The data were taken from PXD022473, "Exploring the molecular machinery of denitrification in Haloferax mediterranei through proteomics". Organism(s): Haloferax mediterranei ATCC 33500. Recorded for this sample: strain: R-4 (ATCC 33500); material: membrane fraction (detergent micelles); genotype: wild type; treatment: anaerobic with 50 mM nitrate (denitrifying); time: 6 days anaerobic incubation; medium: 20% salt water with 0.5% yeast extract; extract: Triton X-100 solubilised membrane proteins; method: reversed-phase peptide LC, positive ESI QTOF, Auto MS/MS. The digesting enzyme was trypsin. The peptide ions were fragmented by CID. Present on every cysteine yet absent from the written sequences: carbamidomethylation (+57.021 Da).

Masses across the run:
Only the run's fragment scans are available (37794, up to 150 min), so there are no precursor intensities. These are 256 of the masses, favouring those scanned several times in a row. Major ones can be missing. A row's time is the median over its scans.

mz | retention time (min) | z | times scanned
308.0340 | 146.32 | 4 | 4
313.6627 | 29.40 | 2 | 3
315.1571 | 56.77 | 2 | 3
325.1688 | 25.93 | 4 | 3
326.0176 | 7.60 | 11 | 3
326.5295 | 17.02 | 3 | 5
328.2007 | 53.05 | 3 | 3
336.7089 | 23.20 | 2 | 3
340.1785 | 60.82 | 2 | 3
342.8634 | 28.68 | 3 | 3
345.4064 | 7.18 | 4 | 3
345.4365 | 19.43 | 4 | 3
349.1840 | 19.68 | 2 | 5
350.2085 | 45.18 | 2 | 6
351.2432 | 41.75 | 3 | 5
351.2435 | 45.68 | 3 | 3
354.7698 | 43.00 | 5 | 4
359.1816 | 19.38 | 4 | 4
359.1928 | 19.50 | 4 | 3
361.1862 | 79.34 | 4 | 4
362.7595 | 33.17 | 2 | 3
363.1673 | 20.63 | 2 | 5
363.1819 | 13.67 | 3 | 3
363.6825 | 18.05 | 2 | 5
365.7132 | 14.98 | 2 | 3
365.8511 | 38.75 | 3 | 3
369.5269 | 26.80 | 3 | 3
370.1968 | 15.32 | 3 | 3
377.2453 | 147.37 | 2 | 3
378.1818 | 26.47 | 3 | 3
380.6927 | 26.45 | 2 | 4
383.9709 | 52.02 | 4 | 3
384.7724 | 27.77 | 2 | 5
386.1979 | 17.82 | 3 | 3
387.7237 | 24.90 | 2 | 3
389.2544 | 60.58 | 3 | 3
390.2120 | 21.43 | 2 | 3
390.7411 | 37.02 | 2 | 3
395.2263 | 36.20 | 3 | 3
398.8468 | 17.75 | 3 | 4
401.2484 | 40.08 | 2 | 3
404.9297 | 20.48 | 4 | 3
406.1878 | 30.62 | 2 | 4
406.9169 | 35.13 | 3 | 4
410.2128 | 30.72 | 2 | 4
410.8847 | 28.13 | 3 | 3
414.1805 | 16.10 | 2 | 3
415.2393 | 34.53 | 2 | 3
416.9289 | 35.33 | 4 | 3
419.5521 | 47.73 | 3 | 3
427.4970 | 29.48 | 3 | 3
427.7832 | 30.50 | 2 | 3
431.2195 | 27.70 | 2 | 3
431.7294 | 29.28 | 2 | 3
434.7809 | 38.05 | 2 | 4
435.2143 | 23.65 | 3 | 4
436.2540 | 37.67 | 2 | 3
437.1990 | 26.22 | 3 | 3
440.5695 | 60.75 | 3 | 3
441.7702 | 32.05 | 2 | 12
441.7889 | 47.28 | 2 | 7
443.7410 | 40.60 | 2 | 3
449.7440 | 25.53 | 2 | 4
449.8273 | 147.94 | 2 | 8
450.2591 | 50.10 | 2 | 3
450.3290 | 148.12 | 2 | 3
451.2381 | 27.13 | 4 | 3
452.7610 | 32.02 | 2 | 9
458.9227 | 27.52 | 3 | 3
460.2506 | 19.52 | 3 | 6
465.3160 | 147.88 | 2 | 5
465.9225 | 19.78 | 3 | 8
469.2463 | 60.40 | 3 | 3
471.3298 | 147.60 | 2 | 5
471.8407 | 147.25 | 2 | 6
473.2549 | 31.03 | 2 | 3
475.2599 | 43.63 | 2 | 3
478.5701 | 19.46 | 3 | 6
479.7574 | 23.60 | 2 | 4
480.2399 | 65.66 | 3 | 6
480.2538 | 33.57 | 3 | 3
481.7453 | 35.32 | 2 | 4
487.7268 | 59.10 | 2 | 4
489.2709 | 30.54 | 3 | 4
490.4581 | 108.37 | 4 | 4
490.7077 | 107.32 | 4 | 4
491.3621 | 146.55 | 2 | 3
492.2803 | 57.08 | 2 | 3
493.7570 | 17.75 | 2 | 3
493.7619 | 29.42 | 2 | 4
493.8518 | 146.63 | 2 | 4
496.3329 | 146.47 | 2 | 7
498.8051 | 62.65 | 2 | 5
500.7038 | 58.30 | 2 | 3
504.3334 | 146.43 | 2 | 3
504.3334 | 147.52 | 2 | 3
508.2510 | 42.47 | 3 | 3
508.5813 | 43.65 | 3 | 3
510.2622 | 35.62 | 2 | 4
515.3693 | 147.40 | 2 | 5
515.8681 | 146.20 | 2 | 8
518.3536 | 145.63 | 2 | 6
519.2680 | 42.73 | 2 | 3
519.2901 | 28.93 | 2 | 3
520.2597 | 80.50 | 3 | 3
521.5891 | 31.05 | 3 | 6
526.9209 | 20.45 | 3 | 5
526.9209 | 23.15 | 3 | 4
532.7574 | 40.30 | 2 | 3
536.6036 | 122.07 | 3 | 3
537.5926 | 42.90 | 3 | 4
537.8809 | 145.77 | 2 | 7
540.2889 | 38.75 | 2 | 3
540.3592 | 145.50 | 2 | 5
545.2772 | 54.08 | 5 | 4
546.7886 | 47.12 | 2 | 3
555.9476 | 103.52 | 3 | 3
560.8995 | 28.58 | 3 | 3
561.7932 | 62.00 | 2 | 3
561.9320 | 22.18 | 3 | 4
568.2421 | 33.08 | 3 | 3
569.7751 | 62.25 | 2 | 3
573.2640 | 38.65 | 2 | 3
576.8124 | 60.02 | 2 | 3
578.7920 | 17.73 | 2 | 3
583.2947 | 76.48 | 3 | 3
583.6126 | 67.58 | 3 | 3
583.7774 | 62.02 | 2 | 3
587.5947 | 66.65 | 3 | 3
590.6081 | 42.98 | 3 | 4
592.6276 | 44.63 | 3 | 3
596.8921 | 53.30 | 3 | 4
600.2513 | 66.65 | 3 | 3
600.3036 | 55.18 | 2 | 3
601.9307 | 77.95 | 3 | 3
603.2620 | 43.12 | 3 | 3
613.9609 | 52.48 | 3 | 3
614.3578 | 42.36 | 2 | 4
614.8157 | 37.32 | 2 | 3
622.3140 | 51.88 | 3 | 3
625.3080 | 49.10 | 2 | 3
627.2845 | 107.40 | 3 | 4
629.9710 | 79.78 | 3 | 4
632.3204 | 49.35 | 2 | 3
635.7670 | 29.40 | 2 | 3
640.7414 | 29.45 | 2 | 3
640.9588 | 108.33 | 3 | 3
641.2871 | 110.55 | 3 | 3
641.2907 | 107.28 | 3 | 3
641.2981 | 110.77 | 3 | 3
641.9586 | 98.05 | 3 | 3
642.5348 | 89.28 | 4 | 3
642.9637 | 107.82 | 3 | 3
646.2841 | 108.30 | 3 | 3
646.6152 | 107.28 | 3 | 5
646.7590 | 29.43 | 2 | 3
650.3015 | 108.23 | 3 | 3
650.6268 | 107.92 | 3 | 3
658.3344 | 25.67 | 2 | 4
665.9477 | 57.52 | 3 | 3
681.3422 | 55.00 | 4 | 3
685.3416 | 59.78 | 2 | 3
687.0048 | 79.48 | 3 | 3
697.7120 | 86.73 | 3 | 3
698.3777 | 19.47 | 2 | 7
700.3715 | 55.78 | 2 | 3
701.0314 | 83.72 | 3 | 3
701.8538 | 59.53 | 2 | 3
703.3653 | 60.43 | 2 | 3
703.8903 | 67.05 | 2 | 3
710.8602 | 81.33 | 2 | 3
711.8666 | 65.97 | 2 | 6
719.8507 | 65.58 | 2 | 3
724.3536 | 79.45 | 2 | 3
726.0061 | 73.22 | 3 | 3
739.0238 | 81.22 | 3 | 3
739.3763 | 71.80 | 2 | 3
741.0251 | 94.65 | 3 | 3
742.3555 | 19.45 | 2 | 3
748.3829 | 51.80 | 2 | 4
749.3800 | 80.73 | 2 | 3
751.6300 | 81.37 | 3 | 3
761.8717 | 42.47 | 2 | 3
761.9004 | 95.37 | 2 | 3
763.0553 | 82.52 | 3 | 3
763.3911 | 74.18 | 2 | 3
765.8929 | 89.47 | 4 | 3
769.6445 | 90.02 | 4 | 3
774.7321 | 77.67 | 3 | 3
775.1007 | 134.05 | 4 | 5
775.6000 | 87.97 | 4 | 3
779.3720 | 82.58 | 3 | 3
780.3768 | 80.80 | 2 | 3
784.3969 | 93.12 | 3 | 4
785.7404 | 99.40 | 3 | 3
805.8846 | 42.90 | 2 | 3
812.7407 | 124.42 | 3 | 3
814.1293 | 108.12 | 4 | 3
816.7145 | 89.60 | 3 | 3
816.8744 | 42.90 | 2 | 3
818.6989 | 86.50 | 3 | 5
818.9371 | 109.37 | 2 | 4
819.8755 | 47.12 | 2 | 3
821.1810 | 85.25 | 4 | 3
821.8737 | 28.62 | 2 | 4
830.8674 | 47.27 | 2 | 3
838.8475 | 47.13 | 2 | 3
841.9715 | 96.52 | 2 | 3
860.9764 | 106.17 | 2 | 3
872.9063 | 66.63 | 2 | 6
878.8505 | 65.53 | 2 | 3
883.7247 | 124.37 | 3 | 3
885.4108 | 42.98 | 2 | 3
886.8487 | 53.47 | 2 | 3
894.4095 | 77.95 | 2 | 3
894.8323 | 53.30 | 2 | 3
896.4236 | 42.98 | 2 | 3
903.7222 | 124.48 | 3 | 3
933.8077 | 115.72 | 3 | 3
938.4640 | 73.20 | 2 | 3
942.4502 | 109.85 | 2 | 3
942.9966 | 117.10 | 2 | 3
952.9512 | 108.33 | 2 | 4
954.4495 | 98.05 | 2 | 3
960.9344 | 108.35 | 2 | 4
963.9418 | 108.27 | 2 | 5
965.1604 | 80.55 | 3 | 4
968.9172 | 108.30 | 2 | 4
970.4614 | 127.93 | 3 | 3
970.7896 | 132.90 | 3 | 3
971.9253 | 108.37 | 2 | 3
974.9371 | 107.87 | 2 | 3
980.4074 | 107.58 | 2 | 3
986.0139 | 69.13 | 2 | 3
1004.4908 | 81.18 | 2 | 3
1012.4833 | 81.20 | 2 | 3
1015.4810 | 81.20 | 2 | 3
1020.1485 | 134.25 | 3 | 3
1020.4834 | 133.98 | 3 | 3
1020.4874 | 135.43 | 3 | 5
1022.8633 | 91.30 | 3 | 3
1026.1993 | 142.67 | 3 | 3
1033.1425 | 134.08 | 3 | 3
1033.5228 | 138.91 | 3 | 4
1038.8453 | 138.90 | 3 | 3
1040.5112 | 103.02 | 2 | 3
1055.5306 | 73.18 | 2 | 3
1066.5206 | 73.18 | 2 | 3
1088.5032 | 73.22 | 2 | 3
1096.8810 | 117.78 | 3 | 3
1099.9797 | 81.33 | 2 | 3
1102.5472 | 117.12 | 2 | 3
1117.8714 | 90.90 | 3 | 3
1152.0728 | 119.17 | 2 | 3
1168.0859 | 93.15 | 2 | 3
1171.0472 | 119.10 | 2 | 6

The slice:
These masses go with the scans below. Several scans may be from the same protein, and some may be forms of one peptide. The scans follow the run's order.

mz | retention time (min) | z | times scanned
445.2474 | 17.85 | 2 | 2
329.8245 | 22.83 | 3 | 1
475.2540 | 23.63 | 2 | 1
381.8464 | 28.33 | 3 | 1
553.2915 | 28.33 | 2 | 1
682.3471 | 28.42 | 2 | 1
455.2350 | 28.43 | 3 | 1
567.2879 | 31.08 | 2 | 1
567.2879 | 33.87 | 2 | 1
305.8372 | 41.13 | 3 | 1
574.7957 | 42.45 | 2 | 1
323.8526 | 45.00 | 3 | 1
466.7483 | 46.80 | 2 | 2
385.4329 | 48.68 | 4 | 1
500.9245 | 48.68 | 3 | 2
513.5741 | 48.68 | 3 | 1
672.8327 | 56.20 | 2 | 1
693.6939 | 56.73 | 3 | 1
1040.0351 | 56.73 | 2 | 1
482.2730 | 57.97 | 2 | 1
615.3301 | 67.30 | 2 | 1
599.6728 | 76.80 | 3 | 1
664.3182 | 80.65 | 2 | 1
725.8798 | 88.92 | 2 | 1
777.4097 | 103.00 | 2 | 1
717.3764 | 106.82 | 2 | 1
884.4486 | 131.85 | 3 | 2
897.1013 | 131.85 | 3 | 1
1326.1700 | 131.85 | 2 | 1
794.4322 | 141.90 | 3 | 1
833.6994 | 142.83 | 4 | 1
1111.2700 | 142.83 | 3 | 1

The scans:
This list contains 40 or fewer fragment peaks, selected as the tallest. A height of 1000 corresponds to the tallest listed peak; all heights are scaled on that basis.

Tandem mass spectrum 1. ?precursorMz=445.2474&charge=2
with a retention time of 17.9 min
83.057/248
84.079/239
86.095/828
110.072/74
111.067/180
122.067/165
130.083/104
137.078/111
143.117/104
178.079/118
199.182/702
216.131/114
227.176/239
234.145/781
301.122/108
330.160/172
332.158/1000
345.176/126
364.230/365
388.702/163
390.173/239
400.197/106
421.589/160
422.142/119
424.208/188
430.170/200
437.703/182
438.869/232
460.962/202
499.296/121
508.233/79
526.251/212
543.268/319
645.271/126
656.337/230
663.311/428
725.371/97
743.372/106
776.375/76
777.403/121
Ion assignments: y2 +SK 234.145, y4 +YE 526.251, y5 +H 663.311, y5++ 332.158, y6++ +L 388.702, b2 +LL 227.176, b3 +H 364.230, b5 +YE 656.337, b6 +S 743.372, y3-H2O 345.176, a2 199.182, internal HYE 430.170, immonium L/I 86.095, immonium H 110.072
Leading candidate: LLHYESK, probability 99%
From: Poly(3-hydroxyalkanoate) polymerase subunit PhaC (phaC, I3R9Z4)

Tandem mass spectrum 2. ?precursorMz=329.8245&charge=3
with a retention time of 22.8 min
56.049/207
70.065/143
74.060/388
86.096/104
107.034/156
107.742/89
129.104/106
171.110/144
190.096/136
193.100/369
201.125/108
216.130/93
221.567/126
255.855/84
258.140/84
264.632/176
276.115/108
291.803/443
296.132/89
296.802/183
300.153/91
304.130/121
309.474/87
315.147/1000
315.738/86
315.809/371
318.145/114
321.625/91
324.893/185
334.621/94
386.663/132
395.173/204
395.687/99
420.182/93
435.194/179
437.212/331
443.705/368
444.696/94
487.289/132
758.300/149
Ion assignments: no assignments
Leading candidate: not identified

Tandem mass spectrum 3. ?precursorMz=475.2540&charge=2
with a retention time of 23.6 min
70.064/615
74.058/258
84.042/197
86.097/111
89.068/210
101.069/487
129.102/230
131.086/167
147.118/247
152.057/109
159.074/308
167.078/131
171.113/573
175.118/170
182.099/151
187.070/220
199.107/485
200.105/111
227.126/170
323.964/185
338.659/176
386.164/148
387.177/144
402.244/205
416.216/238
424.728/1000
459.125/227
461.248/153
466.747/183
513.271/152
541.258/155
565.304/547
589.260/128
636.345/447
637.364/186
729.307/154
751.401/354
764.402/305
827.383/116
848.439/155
Ion assignments: y5 637.364, y6 +N 751.401, y7 +P 848.439, y7++ 424.728, b2 +TP 199.107, b5 +NEV 541.258, y1-H2O 129.102, y7-NH3++ 416.216, a2 171.113, precursor-NH3++ 466.747, immonium P 70.064
Leading candidate: TPNEVVYK, probability 98%
From: Poly(3-hydroxyalkanoate) polymerase subunit PhaC (phaC, I3R9Z4)

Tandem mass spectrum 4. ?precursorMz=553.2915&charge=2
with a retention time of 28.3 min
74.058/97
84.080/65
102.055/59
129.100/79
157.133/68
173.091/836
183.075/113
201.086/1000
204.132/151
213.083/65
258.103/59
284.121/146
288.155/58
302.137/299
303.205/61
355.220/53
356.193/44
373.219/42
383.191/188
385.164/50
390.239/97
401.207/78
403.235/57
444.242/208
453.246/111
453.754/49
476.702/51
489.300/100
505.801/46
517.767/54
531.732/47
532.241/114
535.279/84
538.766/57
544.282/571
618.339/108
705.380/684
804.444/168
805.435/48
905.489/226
Ion assignments: y2 +GK 204.132, y3 +V 303.205, y4 +S 390.239, y5 +V 489.300, y6 +E 618.339, y7 +S 705.380, y8 +V 804.444, y9 +T 905.489, y9++ 453.246, y10++ +E 517.767, b2 +AE 201.086, b3 +T 302.137, b4 +V 401.207, y9-H2O++ 444.242, b2-H2O 183.075, b3-H2O 284.121, b4-H2O 383.191, a2 173.091, precursor-H2O++ 544.282, internal TVS 288.155, immonium T 74.058, immonium K-NH3 84.080, immonium E 102.055
Leading candidate: AETVSEVSVGK, probability 99%
From: Poly(3-hydroxyalkanoate) polymerase subunit PhaC (phaC, I3R9Z4)

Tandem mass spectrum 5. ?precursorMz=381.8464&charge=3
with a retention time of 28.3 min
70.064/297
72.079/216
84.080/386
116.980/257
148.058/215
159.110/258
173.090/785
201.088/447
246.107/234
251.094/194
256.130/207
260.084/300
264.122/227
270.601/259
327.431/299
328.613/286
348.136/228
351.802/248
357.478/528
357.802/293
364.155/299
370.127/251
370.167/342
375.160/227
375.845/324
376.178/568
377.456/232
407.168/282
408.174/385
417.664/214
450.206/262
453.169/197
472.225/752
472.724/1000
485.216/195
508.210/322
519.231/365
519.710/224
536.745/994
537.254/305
Ion assignments: no assignments
Leading candidate: not identified

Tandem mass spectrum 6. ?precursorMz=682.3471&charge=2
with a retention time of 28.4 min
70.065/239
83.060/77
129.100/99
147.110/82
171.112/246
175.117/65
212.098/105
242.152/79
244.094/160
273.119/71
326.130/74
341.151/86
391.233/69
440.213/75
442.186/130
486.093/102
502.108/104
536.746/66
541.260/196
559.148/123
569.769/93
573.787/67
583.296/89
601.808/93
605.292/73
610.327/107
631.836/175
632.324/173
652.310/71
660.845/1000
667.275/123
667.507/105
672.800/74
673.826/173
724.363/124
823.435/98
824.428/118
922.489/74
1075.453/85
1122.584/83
Ion assignments: y1 +K 147.110, y5 724.363, y6 +V 823.435, y7 +V 922.489, y9++ +NE 583.296, b4 442.186, b5 +V 541.260, a2 171.112, precursor-NH3++ 673.826, internal PNEV 440.213, immonium P 70.065
Leading candidate: TPNEVVYK(+43.01)ENK, probability 80%
From: Poly(3-hydroxyalkanoate) polymerase subunit PhaC (phaC, I3R9Z4), if the peptide is right

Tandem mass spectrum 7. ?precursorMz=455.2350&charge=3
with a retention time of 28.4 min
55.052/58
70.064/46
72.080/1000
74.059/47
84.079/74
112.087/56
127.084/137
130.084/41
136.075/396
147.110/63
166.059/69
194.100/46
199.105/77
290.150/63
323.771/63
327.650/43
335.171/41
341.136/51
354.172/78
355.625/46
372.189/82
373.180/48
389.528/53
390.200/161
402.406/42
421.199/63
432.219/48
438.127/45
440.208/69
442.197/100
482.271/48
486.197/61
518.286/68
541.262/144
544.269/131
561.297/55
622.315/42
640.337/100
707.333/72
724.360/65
Ion assignments: y1++ +K 74.059, y3 +EN 390.200, y4 +K(+43.01) 561.297, y5 +Y 724.360, b2 +TP 199.105, b4 +NE 442.197, b5 +V 541.262, b6 +V 640.337, y1-NH3 130.084, y3-H2O 372.189, y4-NH3 544.269, y5-NH3 707.333, y5-NH3++ 354.172, b6-H2O 622.315, internal YK(+43.01) 335.171, immonium P 70.064, immonium V 72.080, immonium Y 136.075
Leading candidate: TPNEVVYK(+43.01)ENK, probability 90%
From: Poly(3-hydroxyalkanoate) polymerase subunit PhaC (phaC, I3R9Z4)

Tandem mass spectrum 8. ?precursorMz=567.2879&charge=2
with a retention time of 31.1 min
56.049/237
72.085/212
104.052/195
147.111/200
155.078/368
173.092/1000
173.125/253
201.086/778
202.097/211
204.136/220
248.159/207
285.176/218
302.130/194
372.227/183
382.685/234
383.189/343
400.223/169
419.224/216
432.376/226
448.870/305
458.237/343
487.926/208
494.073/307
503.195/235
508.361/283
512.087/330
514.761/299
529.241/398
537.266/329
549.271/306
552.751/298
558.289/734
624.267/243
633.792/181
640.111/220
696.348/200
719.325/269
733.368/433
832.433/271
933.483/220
Ion assignments: y1 +K 147.111, y2 +G 204.136, y7 733.368, y8 +V 832.433, y9 +T 933.483, b2 +AE 201.086, b3 +T 302.130, y4-H2O 372.227, y9-H2O++ 458.237, b4-H2O 383.189, a2 173.092, precursor-H2O++ 558.289
Leading candidate: AETVS(+27.99)EVSVGK, probability 45%; alternatively AETVSEVS(+27.99)VGK, probability 40%
Too few site-determining ions to place the modification firmly.
From: Poly(3-hydroxyalkanoate) polymerase subunit PhaC (phaC, I3R9Z4)

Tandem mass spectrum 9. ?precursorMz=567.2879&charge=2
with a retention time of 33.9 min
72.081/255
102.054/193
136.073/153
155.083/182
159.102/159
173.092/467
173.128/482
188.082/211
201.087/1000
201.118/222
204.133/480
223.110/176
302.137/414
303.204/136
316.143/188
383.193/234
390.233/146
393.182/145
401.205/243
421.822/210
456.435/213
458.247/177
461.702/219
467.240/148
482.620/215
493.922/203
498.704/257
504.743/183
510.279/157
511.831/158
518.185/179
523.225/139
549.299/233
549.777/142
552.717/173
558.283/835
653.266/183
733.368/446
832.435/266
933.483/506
Against scan 4, the neutral mass is about 27.99 Da heavier. The peaks in common include that scan's b2, b3, b4, y2, y3 and y4. Shifted by that mass, divided by the ion's charge: that scan's y7 to 733.368, y8 to 832.435, y9 to 933.483, y9++ to 467.240.
Ion assignments: y2 +GK 204.133, y3 +V 303.204, y4 +S 390.233, y7 +S(+27.99)EV 733.368, y8 +V 832.435, y9 +T 933.483, y9++ 467.240, b2 +AE 201.087, b3 +T 302.137, b4 +V 401.205, y9-H2O++ 458.247, b4-H2O 383.193, a2 173.092, precursor-H2O++ 558.283, immonium V 72.081, immonium E 102.054
Leading candidate: AETVS(+27.99)EVSVGK, probability 85%
From: Poly(3-hydroxyalkanoate) polymerase subunit PhaC (phaC, I3R9Z4)

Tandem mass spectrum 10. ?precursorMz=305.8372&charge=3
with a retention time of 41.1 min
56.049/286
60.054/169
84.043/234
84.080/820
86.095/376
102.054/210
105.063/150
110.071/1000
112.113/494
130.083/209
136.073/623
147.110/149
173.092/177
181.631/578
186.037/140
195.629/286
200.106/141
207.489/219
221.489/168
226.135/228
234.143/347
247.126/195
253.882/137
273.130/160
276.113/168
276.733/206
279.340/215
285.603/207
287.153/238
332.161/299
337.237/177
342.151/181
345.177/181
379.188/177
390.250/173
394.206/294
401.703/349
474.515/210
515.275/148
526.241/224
Against scan 1, the neutral mass is about 26.01 Da heavier. Shared peaks include scan 1's y2, y4 and y5++. Shifted by that mass: scan 1's b3 to 390.250.
Ion assignments: y1 +K 147.110, y2 +S 234.143, y4 +YE 526.241, y5++ +H 332.161, b3 +(+26.02)-LLH 390.250, b3++ 195.629, y3-H2O 345.177, y3-H2O++ 173.092, a1 112.113, immonium E-H2O 84.043, immonium K-NH3 84.080, immonium L/I 86.095, immonium E 102.054, immonium H 110.071, immonium Y 136.073
Leading candidate: (+26.02)-LLHYESK, probability 80%
From: Poly(3-hydroxyalkanoate) polymerase subunit PhaC (phaC, I3R9Z4), if the peptide is right

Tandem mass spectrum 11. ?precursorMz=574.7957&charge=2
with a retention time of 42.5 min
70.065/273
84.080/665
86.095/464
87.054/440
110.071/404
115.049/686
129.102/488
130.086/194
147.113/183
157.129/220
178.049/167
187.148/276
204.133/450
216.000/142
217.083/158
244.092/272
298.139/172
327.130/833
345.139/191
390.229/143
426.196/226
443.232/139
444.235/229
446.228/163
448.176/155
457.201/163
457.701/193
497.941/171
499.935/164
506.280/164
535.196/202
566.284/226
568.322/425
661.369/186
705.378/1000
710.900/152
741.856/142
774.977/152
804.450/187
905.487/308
Relative to scan 4, this peptide measures about 43.01 Da heavier. Shared peaks include scan 4's y2, y4, y7, y8 and y9. Shifted by that mass: that scan's b2 to 244.092, b3 to 345.139.
Ion assignments: y1 +K 147.113, y2 +G 204.133, y4 +SV 390.229, y7 +SEV 705.378, y8 +V 804.450, y9 +T 905.487, b1 +(+43.01)-A 115.049, b2 +E 244.092, b3 +T 345.139, y1-H2O 129.102, y1-NH3 130.086, y9-H2O++ 444.235, b3-H2O 327.130, b4-H2O 426.196, a1 87.054, precursor-NH3++ 566.284, immonium K-NH3 84.080
Leading candidate: (+43.01)-AETVSEVSVGK, probability 85%
From: Poly(3-hydroxyalkanoate) polymerase subunit PhaC (phaC, I3R9Z4)

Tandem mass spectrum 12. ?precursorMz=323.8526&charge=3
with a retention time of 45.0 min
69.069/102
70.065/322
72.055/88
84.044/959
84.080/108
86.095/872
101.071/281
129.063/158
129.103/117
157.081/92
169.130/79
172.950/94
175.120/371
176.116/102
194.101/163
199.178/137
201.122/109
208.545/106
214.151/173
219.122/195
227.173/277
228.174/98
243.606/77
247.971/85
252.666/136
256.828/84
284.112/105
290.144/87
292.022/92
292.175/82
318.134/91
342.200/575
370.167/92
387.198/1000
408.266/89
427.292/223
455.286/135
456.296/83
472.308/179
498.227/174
Ion assignments: y1 +R 175.120, y2 +D 290.144, y3 +P 387.198, y3++ 194.101, b2 +IL 227.173, b3 +D 342.200, b4 +L 455.286, y3-NH3 370.167, y4-NH3 498.227, a2 199.178, immonium P 70.065, immonium Q-NH3 84.044, immonium L/I 86.095, immonium Q 101.071
Leading candidate: ILDLQPDR, probability 99%
From: Poly(3-hydroxyalkanoate) polymerase subunit PhaC (phaC, I3R9Z4)

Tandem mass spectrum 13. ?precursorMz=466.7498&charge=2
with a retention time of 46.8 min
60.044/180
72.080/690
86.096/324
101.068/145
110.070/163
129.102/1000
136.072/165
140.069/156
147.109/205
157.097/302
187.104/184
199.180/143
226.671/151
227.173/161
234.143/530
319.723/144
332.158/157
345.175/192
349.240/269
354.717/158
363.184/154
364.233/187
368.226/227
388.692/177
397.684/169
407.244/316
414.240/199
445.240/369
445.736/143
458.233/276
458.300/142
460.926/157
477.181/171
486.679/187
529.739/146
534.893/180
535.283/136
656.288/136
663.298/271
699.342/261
Relative to scan 1, this peptide measures about 43.00 Da heavier. Shared peaks include scan 1's y2, y5, y5++ and y6++. Shifted by that mass: that scan's b3 to 407.244, b5 to 699.342.
Ion assignments: y1 +K 147.109, y2 +S 234.143, y3 +E 363.184, y5 +HY 663.298, y5++ 332.158, y6++ +L 388.692, b1 +(+43.01)-L 157.097, b3 +LH 407.244, b5 +YE 699.342, y3-H2O 345.175, a1 129.102, precursor-NH3++ 458.233, immonium S 60.044, immonium L/I 86.096, immonium H 110.070, immonium Y 136.072
Leading candidate: (+43.01)-LLHYESK, probability 90%
From: Poly(3-hydroxyalkanoate) polymerase subunit PhaC (phaC, I3R9Z4)

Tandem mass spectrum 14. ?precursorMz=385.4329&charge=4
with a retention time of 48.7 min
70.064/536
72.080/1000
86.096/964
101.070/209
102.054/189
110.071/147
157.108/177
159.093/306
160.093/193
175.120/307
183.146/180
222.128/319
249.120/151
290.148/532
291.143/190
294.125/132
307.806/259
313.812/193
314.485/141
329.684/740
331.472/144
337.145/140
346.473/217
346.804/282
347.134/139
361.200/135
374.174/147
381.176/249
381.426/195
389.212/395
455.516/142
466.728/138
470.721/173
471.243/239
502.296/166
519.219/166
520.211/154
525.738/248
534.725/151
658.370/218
Ion assignments: y1 +R 175.120, y2 +D 290.148, y3 +V 389.212, y4 +L 502.296, y9++ 534.725, b3 +RQW 471.243, b8++ 519.219, y1-H2O 157.108, y9-H2O++ 525.738, precursor-NH3++++ 381.176, immonium V 72.080, immonium L/I 86.096, immonium Q 101.070, immonium E 102.054, immonium W 159.093, precursor-NH3++++ isotope 381.426
Leading candidate: RQWEQAAELVDR plus a calcium ion in place of two protons (+37.947 Da), site not determined, probability 40%
From: Poly(3-hydroxyalkanoate) polymerase subunit PhaC (phaC, I3R9Z4), if the peptide is right

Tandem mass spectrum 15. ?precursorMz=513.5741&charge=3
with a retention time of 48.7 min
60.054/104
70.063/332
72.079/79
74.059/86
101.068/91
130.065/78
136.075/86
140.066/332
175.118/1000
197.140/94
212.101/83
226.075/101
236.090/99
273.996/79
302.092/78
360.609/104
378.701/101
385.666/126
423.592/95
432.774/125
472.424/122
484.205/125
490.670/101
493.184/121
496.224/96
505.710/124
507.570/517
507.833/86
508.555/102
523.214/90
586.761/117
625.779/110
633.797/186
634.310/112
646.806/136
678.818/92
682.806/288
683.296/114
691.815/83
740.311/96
Ion assignments: no assignments
Leading candidate: no peptide assigned

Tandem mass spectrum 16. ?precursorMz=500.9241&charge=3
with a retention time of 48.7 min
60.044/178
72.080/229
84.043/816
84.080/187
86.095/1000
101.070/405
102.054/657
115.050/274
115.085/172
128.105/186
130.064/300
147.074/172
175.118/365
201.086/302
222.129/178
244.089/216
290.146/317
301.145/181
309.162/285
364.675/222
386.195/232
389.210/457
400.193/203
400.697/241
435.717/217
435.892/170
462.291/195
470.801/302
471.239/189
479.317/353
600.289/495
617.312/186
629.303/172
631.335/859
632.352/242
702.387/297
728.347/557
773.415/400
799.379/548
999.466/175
Ion assignments: y1 +R 175.118, y2 +D 290.146, y3 +V 389.210, y5 +EL 631.335, y6 +A 702.387, y7 +A 773.415, b3 +RQW 471.239, b4 +E 600.289, b5 +Q 728.347, b5++ 364.675, b6 +A 799.379, b6++ 400.193, b7++ +A 435.717, b8 +E 999.466, internal AE 201.086, immonium V 72.080, immonium E-H2O 84.043, immonium L/I 86.095, immonium Q 101.070, immonium E 102.054
Leading candidate: RQWEQAAELVDR, probability 99%
From: Poly(3-hydroxyalkanoate) polymerase subunit PhaC (phaC, I3R9Z4)

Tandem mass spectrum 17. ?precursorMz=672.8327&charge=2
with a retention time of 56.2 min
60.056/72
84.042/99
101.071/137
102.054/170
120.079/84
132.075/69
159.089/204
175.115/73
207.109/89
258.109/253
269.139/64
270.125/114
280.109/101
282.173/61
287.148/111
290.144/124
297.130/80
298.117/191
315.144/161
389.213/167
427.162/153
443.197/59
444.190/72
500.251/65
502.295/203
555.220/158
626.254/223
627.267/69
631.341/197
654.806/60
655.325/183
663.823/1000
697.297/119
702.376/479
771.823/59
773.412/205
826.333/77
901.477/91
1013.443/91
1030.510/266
Against scan 16, the neutral mass is about 156.10 Da lighter. The peaks in common include that scan's y2, y3, y5, y6 and y7. Shifted by that mass: that scan's b3 to 315.144 (b2 here), b4 to 444.190 (b3 here).
Ion assignments: y2 +DR 290.144, y3 +V 389.213, y4 +L 502.295, y5 +E 631.341, y6 +A 702.376, y7 +A 773.412, y8 +Q 901.477, y9 +E 1030.510, b2 +QW 315.144, b3 +E 444.190, b2-H2O 297.130, b2-NH3 298.117, b3-NH3 427.162, b4-NH3 555.220, b5-NH3 626.254, b6-NH3 697.297, b7-NH3 826.333, a1 101.071, a2 287.148, precursor-H2O++ 663.823, internal EQ 258.109, immonium E 102.054, immonium W 159.089
Leading candidate: QWEQAAELVDR, probability 99%
From: Poly(3-hydroxyalkanoate) polymerase subunit PhaC (phaC, I3R9Z4)

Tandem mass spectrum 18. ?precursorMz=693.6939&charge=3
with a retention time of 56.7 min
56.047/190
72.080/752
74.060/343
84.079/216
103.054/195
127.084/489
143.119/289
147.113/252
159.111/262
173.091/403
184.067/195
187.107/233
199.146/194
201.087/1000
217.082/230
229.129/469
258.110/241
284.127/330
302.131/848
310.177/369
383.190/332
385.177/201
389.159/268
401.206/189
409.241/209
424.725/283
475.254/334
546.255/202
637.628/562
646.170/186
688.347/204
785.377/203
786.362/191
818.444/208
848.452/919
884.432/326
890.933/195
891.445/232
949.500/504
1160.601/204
Ion assignments: y1 +K 147.113, y1++ 74.060, y2 +Y 310.177, y3 +V 409.241, y7 848.452, y7++ 424.725, y8 +T 949.500, y8++ 475.254, b2 +AE 201.087, b3 +T 302.131, b4 +V 401.206, y10-NH3 1160.601, b3-H2O 284.127, b4-H2O 383.190, b8-H2O 785.377, b9-H2O 884.432, a2 173.091, internal VS-CO 159.111, internal VS 187.107, internal VV 199.146, internal SE 217.082, internal GK(+43.01) 229.129, immonium V 72.080
Leading candidate: AETVSEVSVGK(+43.01)TPNEVVYK, probability 40%
From: Poly(3-hydroxyalkanoate) polymerase subunit PhaC (phaC, I3R9Z4), if the peptide is right

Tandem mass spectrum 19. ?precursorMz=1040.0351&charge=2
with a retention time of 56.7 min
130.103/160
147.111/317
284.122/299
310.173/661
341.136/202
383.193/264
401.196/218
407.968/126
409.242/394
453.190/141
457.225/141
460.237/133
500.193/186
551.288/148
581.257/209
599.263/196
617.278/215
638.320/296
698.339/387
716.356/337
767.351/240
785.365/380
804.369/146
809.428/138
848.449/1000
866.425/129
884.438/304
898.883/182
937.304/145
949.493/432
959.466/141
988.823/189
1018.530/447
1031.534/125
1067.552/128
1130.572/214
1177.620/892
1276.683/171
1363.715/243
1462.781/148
Compared with scan 4, the neutral mass is about 973.49 Da heavier. Shifted by that mass: scan 4's y2 to 1177.620 (y10 here), y3 to 1276.683 (y11 here), y4 to 1363.715 (y12 here), y5 to 1462.781 (y13 here).
Ion assignments: y1 +K 147.111, y2 +Y 310.173, y3 +V 409.242, y7 848.449, y8 +T 949.493, y10 +GK(+43.01) 1177.620, y11 +V 1276.683, y12 +S 1363.715, y13 +V 1462.781, b4 401.196, b6 +SE 617.278, b7 +V 716.356, b10 +SVG 959.466, b11 +K(+43.01) 1130.572, b3-H2O 284.122, b4-H2O 383.193, b6-H2O 599.263, b7-H2O 698.339, b8-H2O 785.365, b9-H2O 884.438, precursor-NH3++ 1031.534
Leading candidate: AETVSEVSVGK(+43.01)TPNEVVYK, probability 90%
From: Poly(3-hydroxyalkanoate) polymerase subunit PhaC (phaC, I3R9Z4)

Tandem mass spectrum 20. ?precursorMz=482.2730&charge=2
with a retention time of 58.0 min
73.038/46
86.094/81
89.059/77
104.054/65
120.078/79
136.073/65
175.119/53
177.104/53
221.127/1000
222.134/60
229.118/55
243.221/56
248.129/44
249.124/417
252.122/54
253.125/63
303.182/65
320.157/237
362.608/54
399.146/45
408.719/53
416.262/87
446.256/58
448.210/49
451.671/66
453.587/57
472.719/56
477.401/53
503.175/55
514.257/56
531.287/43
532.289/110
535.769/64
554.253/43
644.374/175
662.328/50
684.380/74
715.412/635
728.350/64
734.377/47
Ion assignments: y1 +R 175.119, y2 +Q 303.182, y3 +L 416.262, y4 +D 531.287, y5 +L 644.374, y6 +A 715.412, b2 +TF 249.124, b3 +A 320.157, y4-NH3 514.257, a2 221.127, internal LD 229.118
Leading candidate: TFALDLQR, probability 90%
From: Poly(3-hydroxyalkanoate) polymerase subunit PhaC (phaC, I3R9Z4)

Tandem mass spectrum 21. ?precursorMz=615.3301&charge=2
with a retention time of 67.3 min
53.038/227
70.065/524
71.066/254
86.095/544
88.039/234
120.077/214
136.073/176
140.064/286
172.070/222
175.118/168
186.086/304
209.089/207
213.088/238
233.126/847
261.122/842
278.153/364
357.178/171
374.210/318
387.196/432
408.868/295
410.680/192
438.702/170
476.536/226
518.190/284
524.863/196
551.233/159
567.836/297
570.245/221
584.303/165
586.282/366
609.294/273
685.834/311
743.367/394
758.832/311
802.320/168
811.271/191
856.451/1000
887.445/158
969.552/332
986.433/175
Ion assignments: y1 +R 175.118, y3 +PD 387.196, y6 +DLQ 743.367, y7 +L 856.451, y8 +I 969.552, b2 +PY 261.122, b3 +I 374.210, b5-H2O 584.303, a2 233.126, internal PD 213.088, internal DLQ 357.178, immonium P 70.065, immonium L/I 86.095, immonium D 88.039, immonium Y 136.073
Leading candidate: PYILDLQPDR, probability 98%
From: Poly(3-hydroxyalkanoate) polymerase subunit PhaC (phaC, I3R9Z4)

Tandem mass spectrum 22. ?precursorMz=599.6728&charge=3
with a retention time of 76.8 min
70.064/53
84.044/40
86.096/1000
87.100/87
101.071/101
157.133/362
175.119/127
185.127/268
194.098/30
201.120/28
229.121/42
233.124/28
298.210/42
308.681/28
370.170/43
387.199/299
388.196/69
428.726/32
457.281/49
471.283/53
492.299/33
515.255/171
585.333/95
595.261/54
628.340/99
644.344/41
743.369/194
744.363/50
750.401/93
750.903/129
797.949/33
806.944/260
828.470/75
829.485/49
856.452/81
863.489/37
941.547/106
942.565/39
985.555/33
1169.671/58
Compared with scan 21, the neutral mass is about 567.35 Da heavier. Shared peaks include that scan's y1, y3, y6 and y7. Moved by the same mass: scan 21's b2 to 828.470 (b7 here), b3 to 941.547 (b8 here).
Ion assignments: y1 +R 175.119, y3 +PD 387.199, y4 +Q 515.255, y5 +L 628.340, y6 +D 743.369, y7 +L 856.452, y7++ 428.726, y12++ 750.401, y13++ +I 806.944, y14++ +L 863.489, b2 +AL 185.127, b3 +I 298.210, b7 828.470, b8 +I 941.547, b8++ 471.283, b10 +LD 1169.671, b10++ 585.333, y3-NH3 370.170, y13-H2O++ 797.949, a2 157.133, immonium P 70.064, immonium Q-NH3 84.044, immonium L/I 86.096, immonium Q 101.071, immonium L/I isotope 87.100, y12++ isotope 750.903
Leading candidate: ALINRPYILDLQPDR, probability 99%
From: Poly(3-hydroxyalkanoate) polymerase subunit PhaC (phaC, I3R9Z4)

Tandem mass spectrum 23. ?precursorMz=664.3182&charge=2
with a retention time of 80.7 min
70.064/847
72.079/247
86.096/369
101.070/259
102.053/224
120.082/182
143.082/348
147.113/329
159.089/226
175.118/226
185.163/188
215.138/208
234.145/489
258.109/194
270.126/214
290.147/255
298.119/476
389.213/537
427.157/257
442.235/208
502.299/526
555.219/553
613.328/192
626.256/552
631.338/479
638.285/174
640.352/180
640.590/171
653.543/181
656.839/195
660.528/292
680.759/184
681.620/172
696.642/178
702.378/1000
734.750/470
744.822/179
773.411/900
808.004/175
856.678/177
Compared with scan 17, this peptide measures about 17.03 Da lighter. Recurring here: scan 17's y2, y3, y4, y5, y6 and y7. Moved by the same mass: that scan's b2 to 298.119, b3 to 427.157.
Ion assignments: y1 +R 175.118, y2 +D 290.147, y3 +V 389.213, y4 +L 502.299, y5 +E 631.338, y6 +A 702.378, y7 +A 773.411, b2 +(-17.03)-QW 298.119, b3 +E 427.157, b4 +Q 555.219, b5 +A 626.256, y5-H2O 613.328, y8-H2O++ 442.235, a2 270.126, internal AA 143.082, internal EQ 258.109, immonium V 72.079, immonium L/I 86.096, immonium Q 101.070, immonium W 159.089
Leading candidate: (-17.03)-QWEQAAELVDR, probability 99%
From: Poly(3-hydroxyalkanoate) polymerase subunit PhaC (phaC, I3R9Z4)

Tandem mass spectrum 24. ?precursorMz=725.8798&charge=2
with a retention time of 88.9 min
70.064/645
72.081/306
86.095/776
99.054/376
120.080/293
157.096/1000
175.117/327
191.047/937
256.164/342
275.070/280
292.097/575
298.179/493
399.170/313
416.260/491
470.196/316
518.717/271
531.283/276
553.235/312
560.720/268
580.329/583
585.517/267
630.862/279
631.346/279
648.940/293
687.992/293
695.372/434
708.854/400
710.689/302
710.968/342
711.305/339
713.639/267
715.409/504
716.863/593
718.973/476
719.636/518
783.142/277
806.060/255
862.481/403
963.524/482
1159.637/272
Against scan 20, this peptide measures about 487.21 Da heavier. Recurring here: that scan's y1, y3, y4 and y6.
Ion assignments: y1 +R 175.117, y3 +LQ 416.260, y4 +D 531.283, y6 +AL 715.409, y7 +F 862.481, y8 +T 963.524, y10 +PV 1159.637, y10++ 580.329, y11++ +T 630.862, b1 +(+43.01)-M(+15.99) 191.047, b2 +T 292.097, precursor-H2O++ 716.863, immonium P 70.064, immonium V 72.081, immonium L/I 86.095, immonium F 120.080
Leading candidate: (+43.01)-M(+15.99)TPVTFALDLQR, probability 90%
From: Poly(3-hydroxyalkanoate) polymerase subunit PhaC (phaC, I3R9Z4)

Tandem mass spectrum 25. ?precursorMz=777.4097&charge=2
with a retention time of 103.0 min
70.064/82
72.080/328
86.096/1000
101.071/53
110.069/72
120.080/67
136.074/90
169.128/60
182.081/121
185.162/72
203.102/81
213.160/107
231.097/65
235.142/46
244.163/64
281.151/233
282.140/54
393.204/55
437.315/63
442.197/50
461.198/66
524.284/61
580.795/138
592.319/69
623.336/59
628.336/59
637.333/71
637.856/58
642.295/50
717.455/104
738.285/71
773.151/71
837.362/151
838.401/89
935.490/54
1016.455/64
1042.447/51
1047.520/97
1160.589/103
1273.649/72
Ion assignments: y1 +Y 182.081, y2 +V 281.151, y6 717.455, b2 +TE 231.097, b6 738.285, b7 +V 837.362, b9 +PI 1047.520, b10 +L 1160.589, b11 +I 1273.649, b4-H2O 442.197, a2 203.102, internal IV 213.160, internal PILI 437.315, immonium P 70.064, immonium V 72.080, immonium L/I 86.096, immonium Q 101.071, immonium Y 136.074
Leading candidate: TETQYDVPILIVY, probability 99%
From: Poly(3-hydroxyalkanoate) polymerase subunit PhaC (phaC, I3R9Z4)

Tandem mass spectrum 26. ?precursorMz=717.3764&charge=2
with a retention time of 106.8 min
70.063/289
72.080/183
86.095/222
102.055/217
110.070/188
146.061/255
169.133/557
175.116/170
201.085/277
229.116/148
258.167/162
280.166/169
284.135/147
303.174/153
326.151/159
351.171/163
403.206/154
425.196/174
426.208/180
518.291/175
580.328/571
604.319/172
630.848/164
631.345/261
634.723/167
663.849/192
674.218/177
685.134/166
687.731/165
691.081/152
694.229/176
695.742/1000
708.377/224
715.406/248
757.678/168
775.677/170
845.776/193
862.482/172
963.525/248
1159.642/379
Against scan 20, the neutral mass is about 470.21 Da heavier. Recurring here: that scan's y1, y2 and y6.
Ion assignments: y1 +R 175.116, y2 +Q 303.174, y6 715.406, y7 +F 862.482, y8 +T 963.525, y10 +PV 1159.642, y10++ 580.328, y11++ +T 630.848, a1 146.061, precursor-H2O++ 708.377, immonium P 70.063, immonium V 72.080, immonium L/I 86.095
Leading candidate: (+42.01)-MTPVTFALDLQR, probability 99%
From: Poly(3-hydroxyalkanoate) polymerase subunit PhaC (phaC, I3R9Z4)

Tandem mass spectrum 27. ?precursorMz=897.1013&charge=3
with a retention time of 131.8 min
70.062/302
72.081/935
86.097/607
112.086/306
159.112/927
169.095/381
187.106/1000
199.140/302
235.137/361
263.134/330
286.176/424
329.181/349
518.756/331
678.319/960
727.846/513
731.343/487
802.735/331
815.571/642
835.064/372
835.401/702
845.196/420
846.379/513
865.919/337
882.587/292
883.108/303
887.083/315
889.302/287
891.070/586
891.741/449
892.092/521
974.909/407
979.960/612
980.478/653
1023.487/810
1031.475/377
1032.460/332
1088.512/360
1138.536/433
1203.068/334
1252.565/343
Ion assignments: y6 731.343, y7 +D 846.379, y16++ 974.909, y17++ +L 1031.475, y19++ +TL 1138.536, y21+++ +VQ 835.064, b2 +SV 187.106, b3 +V 286.176, b2-H2O 169.095, a2 159.112, internal VQT 329.181, immonium P 70.062, immonium V 72.081, immonium L/I 86.097, immonium R-NH3 112.086, y21+++ isotope 835.401
Leading candidate: SVVQTLLEQGFDVYLIDWGEPSR + a calcium ion in place of two protons (+37.947 Da) (site open), probability 40%
From: Poly(3-hydroxyalkanoate) polymerase subunit PhaC (phaC, I3R9Z4), if the peptide is right

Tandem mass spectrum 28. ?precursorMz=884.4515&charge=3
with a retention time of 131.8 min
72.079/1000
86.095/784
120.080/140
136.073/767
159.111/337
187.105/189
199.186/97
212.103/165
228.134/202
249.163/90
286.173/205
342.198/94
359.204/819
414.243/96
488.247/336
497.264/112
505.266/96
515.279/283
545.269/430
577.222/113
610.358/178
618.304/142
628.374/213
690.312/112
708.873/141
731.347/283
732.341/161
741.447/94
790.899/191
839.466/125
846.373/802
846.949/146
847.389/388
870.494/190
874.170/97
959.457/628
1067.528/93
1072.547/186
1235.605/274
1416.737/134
Ion assignments: y3 +PSR 359.204, y4 +E 488.247, y5 +G 545.269, y6 +W 731.347, y7 +D 846.373, y8 +I 959.457, y9 +L 1072.547, y10 +Y 1235.605, y10++ 618.304, b2 +SV 187.105, b3 +V 286.173, b5 +QT 515.279, b6 +L 628.374, b7 +L 741.447, b8 +E 870.494, b13 1416.737, b5-H2O 497.264, b6-H2O 610.358, a2 159.111, internal VQ 228.134, internal YLID 505.266, immonium V 72.079, immonium L/I 86.095, immonium F 120.080, immonium Y 136.073
Leading candidate: SVVQTLLEQGFDVYLIDWGEPSR, probability 99%
From: Poly(3-hydroxyalkanoate) polymerase subunit PhaC (phaC, I3R9Z4)

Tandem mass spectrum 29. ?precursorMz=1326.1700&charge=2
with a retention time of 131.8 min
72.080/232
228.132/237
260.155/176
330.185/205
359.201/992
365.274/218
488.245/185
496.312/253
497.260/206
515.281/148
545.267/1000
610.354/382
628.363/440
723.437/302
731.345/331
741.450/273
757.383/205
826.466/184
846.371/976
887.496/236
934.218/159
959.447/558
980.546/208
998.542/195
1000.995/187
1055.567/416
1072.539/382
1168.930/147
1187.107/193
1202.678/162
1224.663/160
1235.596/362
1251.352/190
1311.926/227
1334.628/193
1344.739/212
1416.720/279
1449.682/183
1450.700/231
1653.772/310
Same neutral mass as scan 28, at another charge and at about the same time. The peaks in common include scan 28's y3, y4, y5, y6, y7, y8, y9 and y10.
Ion assignments: y3 +PSR 359.201, y4 +E 488.245, y5 +G 545.267, y6 +W 731.345, y7 +D 846.371, y8 +I 959.447, y9 +L 1072.539, y10 +Y 1235.596, y12 +DV 1449.682, y14 +GF 1653.772, b5 515.281, b6 +L 628.363, b7 +L 741.450, b9 +EQ 998.542, b10 +G 1055.567, b13 +FDV 1416.720, b5-H2O 497.260, b6-H2O 610.354, b7-H2O 723.437, b9-H2O 980.546, internal VQ 228.132, immonium V 72.080
Leading candidate: SVVQTLLEQGFDVYLIDWGEPSR, probability 99%
From: Poly(3-hydroxyalkanoate) polymerase subunit PhaC (phaC, I3R9Z4)

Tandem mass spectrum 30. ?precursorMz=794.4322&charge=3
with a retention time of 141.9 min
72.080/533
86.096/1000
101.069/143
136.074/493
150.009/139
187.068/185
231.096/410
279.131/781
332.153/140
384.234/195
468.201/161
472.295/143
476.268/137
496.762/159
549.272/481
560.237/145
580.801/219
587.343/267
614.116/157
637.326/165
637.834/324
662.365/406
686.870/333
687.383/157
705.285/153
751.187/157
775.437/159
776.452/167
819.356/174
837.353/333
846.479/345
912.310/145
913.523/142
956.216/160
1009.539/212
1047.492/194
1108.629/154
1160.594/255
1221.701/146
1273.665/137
Against scan 25, the neutral mass is about 827.47 Da heavier. Recurring here: that scan's b2, b7, b10 and b11. Shifted by that mass: scan 25's y1 to 1009.539 (y8 here), y2 to 1108.629 (y9 here).
Ion assignments: y2 +PY 279.131, y4 +NR 549.272, y5 +I 662.365, y6 +L 775.437, y7 +A 846.479, y8 +Y 1009.539, y9 +V 1108.629, y10 +I 1221.701, b2 +TE 231.096, b7 837.353, b9 +PI 1047.492, b10 +L 1160.594, b11 +I 1273.665, y8-NH3++ 496.762, b7-H2O 819.356, internal INR 384.234, immonium V 72.080, immonium L/I 86.096, immonium Q 101.069, immonium Y 136.074
Leading candidate: TETQYDVPILIVYALINRPY, probability 99%
From: Poly(3-hydroxyalkanoate) polymerase subunit PhaC (phaC, I3R9Z4)

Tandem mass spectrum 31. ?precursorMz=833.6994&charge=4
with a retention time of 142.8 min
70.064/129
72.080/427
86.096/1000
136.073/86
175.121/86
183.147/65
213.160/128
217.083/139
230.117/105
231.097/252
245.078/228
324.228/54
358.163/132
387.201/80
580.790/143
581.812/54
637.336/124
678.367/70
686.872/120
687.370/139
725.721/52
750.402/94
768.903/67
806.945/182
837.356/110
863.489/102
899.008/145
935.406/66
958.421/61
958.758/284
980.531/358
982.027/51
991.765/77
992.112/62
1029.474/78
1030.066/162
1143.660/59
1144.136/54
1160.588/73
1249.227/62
Compared with scan 30, the neutral mass is about 950.49 Da heavier. The peaks in common include that scan's b2, b7 and b10.
Ion assignments: y1 +R 175.121, y3 +PD 387.201, y12++ 750.402, y13++ +I 806.945, y14++ +L 863.489, y15++ +A 899.008, y16++ +Y 980.531, y17++ +V 1030.066, b2 +TE 231.097, b7 837.356, b10 +PIL 1160.588, b9-H2O 1029.474, internal IV 213.160, internal PIL 324.228, immonium P 70.064, immonium V 72.080, immonium L/I 86.096
Leading candidate: TETQYDVPILIVYALINRPYILDLQPDR, probability 90%
From: Poly(3-hydroxyalkanoate) polymerase subunit PhaC (phaC, I3R9Z4)

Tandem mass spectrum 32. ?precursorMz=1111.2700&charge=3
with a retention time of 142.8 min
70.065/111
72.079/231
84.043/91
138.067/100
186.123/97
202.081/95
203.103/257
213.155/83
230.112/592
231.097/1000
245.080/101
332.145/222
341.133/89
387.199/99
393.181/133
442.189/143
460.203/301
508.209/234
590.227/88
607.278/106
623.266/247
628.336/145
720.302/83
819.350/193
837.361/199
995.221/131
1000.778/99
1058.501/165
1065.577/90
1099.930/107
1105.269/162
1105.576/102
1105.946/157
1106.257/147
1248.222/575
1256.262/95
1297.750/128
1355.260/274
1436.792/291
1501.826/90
The same neutral mass as scan 31, at another charge and at about the same time. Shared peaks include that scan's b2, b7 and y3.
Ion assignments: y3 +PDR 387.199, y5 +LQ 628.336, y21++ 1248.222, y22++ +V 1297.750, y23++ +D 1355.260, y24++ +Y 1436.792, b2 +TE 231.097, b3 +T 332.145, b4 +Q 460.203, b5 +Y 623.266, b7 +DV 837.361, b4-H2O 442.189, b7-H2O 819.350, a2 203.103, precursor-H2O+++ 1105.269, internal TQ 230.112, immonium P 70.065, immonium V 72.079, immonium E-H2O 84.043
Leading candidate: TETQYDVPILIVYALINRPYILDLQPDR, probability 90%
From: Poly(3-hydroxyalkanoate) polymerase subunit PhaC (phaC, I3R9Z4)

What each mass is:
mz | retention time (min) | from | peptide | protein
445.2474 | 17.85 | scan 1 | LLHYESK | phaC
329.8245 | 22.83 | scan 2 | unlabelled | -
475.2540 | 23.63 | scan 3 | TPNEVVYK | phaC
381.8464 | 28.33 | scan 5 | unlabelled | -
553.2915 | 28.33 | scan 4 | AETVSEVSVGK | phaC
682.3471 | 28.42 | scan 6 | TPNEVVYK(+43.01)ENK (uncertain) | phaC, if the peptide is right
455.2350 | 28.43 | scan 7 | TPNEVVYK(+43.01)ENK | phaC
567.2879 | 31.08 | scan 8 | AETVS(+27.99)EVSVGK (site uncertain) | phaC
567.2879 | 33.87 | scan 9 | AETVS(+27.99)EVSVGK | phaC
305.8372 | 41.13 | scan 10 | (+26.02)-LLHYESK (uncertain) | phaC, if the peptide is right
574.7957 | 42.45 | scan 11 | (+43.01)-AETVSEVSVGK | phaC
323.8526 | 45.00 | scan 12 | ILDLQPDR | phaC
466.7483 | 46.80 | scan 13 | (+43.01)-LLHYESK | phaC
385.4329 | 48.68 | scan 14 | RQWEQAAELVDR and a calcium ion in place of two protons (+37.947 Da), position not fixed by the fragments (only a guess) | phaC, if the peptide is right
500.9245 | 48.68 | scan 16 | RQWEQAAELVDR | phaC
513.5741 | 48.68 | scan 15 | unlabelled | -
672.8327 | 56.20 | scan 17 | QWEQAAELVDR | phaC
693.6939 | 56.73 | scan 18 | AETVSEVSVGK(+43.01)TPNEVVYK (only a guess) | phaC, if the peptide is right
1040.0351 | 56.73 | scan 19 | AETVSEVSVGK(+43.01)TPNEVVYK | phaC
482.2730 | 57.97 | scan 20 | TFALDLQR | phaC
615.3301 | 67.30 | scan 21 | PYILDLQPDR | phaC
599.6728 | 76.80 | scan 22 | ALINRPYILDLQPDR | phaC
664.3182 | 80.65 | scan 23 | (-17.03)-QWEQAAELVDR | phaC
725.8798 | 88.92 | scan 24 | (+43.01)-M(+15.99)TPVTFALDLQR | phaC
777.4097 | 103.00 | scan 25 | TETQYDVPILIVY | phaC
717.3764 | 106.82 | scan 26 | (+42.01)-MTPVTFALDLQR | phaC
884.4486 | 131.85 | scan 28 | SVVQTLLEQGFDVYLIDWGEPSR | phaC
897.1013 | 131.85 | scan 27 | SVVQTLLEQGFDVYLIDWGEPSR plus a calcium ion in place of two protons (+37.947 Da), site not determined (only a guess) | phaC, if the peptide is right
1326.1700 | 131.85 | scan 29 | SVVQTLLEQGFDVYLIDWGEPSR | phaC
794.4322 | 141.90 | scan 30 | TETQYDVPILIVYALINRPY | phaC
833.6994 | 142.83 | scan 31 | TETQYDVPILIVYALINRPYILDLQPDR | phaC
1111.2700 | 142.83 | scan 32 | TETQYDVPILIVYALINRPYILDLQPDR | phaC

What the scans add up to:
- Scans 1, 3, 4, 7, 8, 9, 11, 12, 13, 16, 17, 19, 20, 21, 22, 23, 24, 25, 26, 28, 29, 30, 31 and 32: 16 peptides of Poly(3-hydroxyalkanoate) polymerase subunit PhaC (phaC, I3R9Z4). These scans cover residues 1-24, 32-53 and 56-113 of its 492 residues. Scans 6, 10, 14, 18 and 27 may belong here too.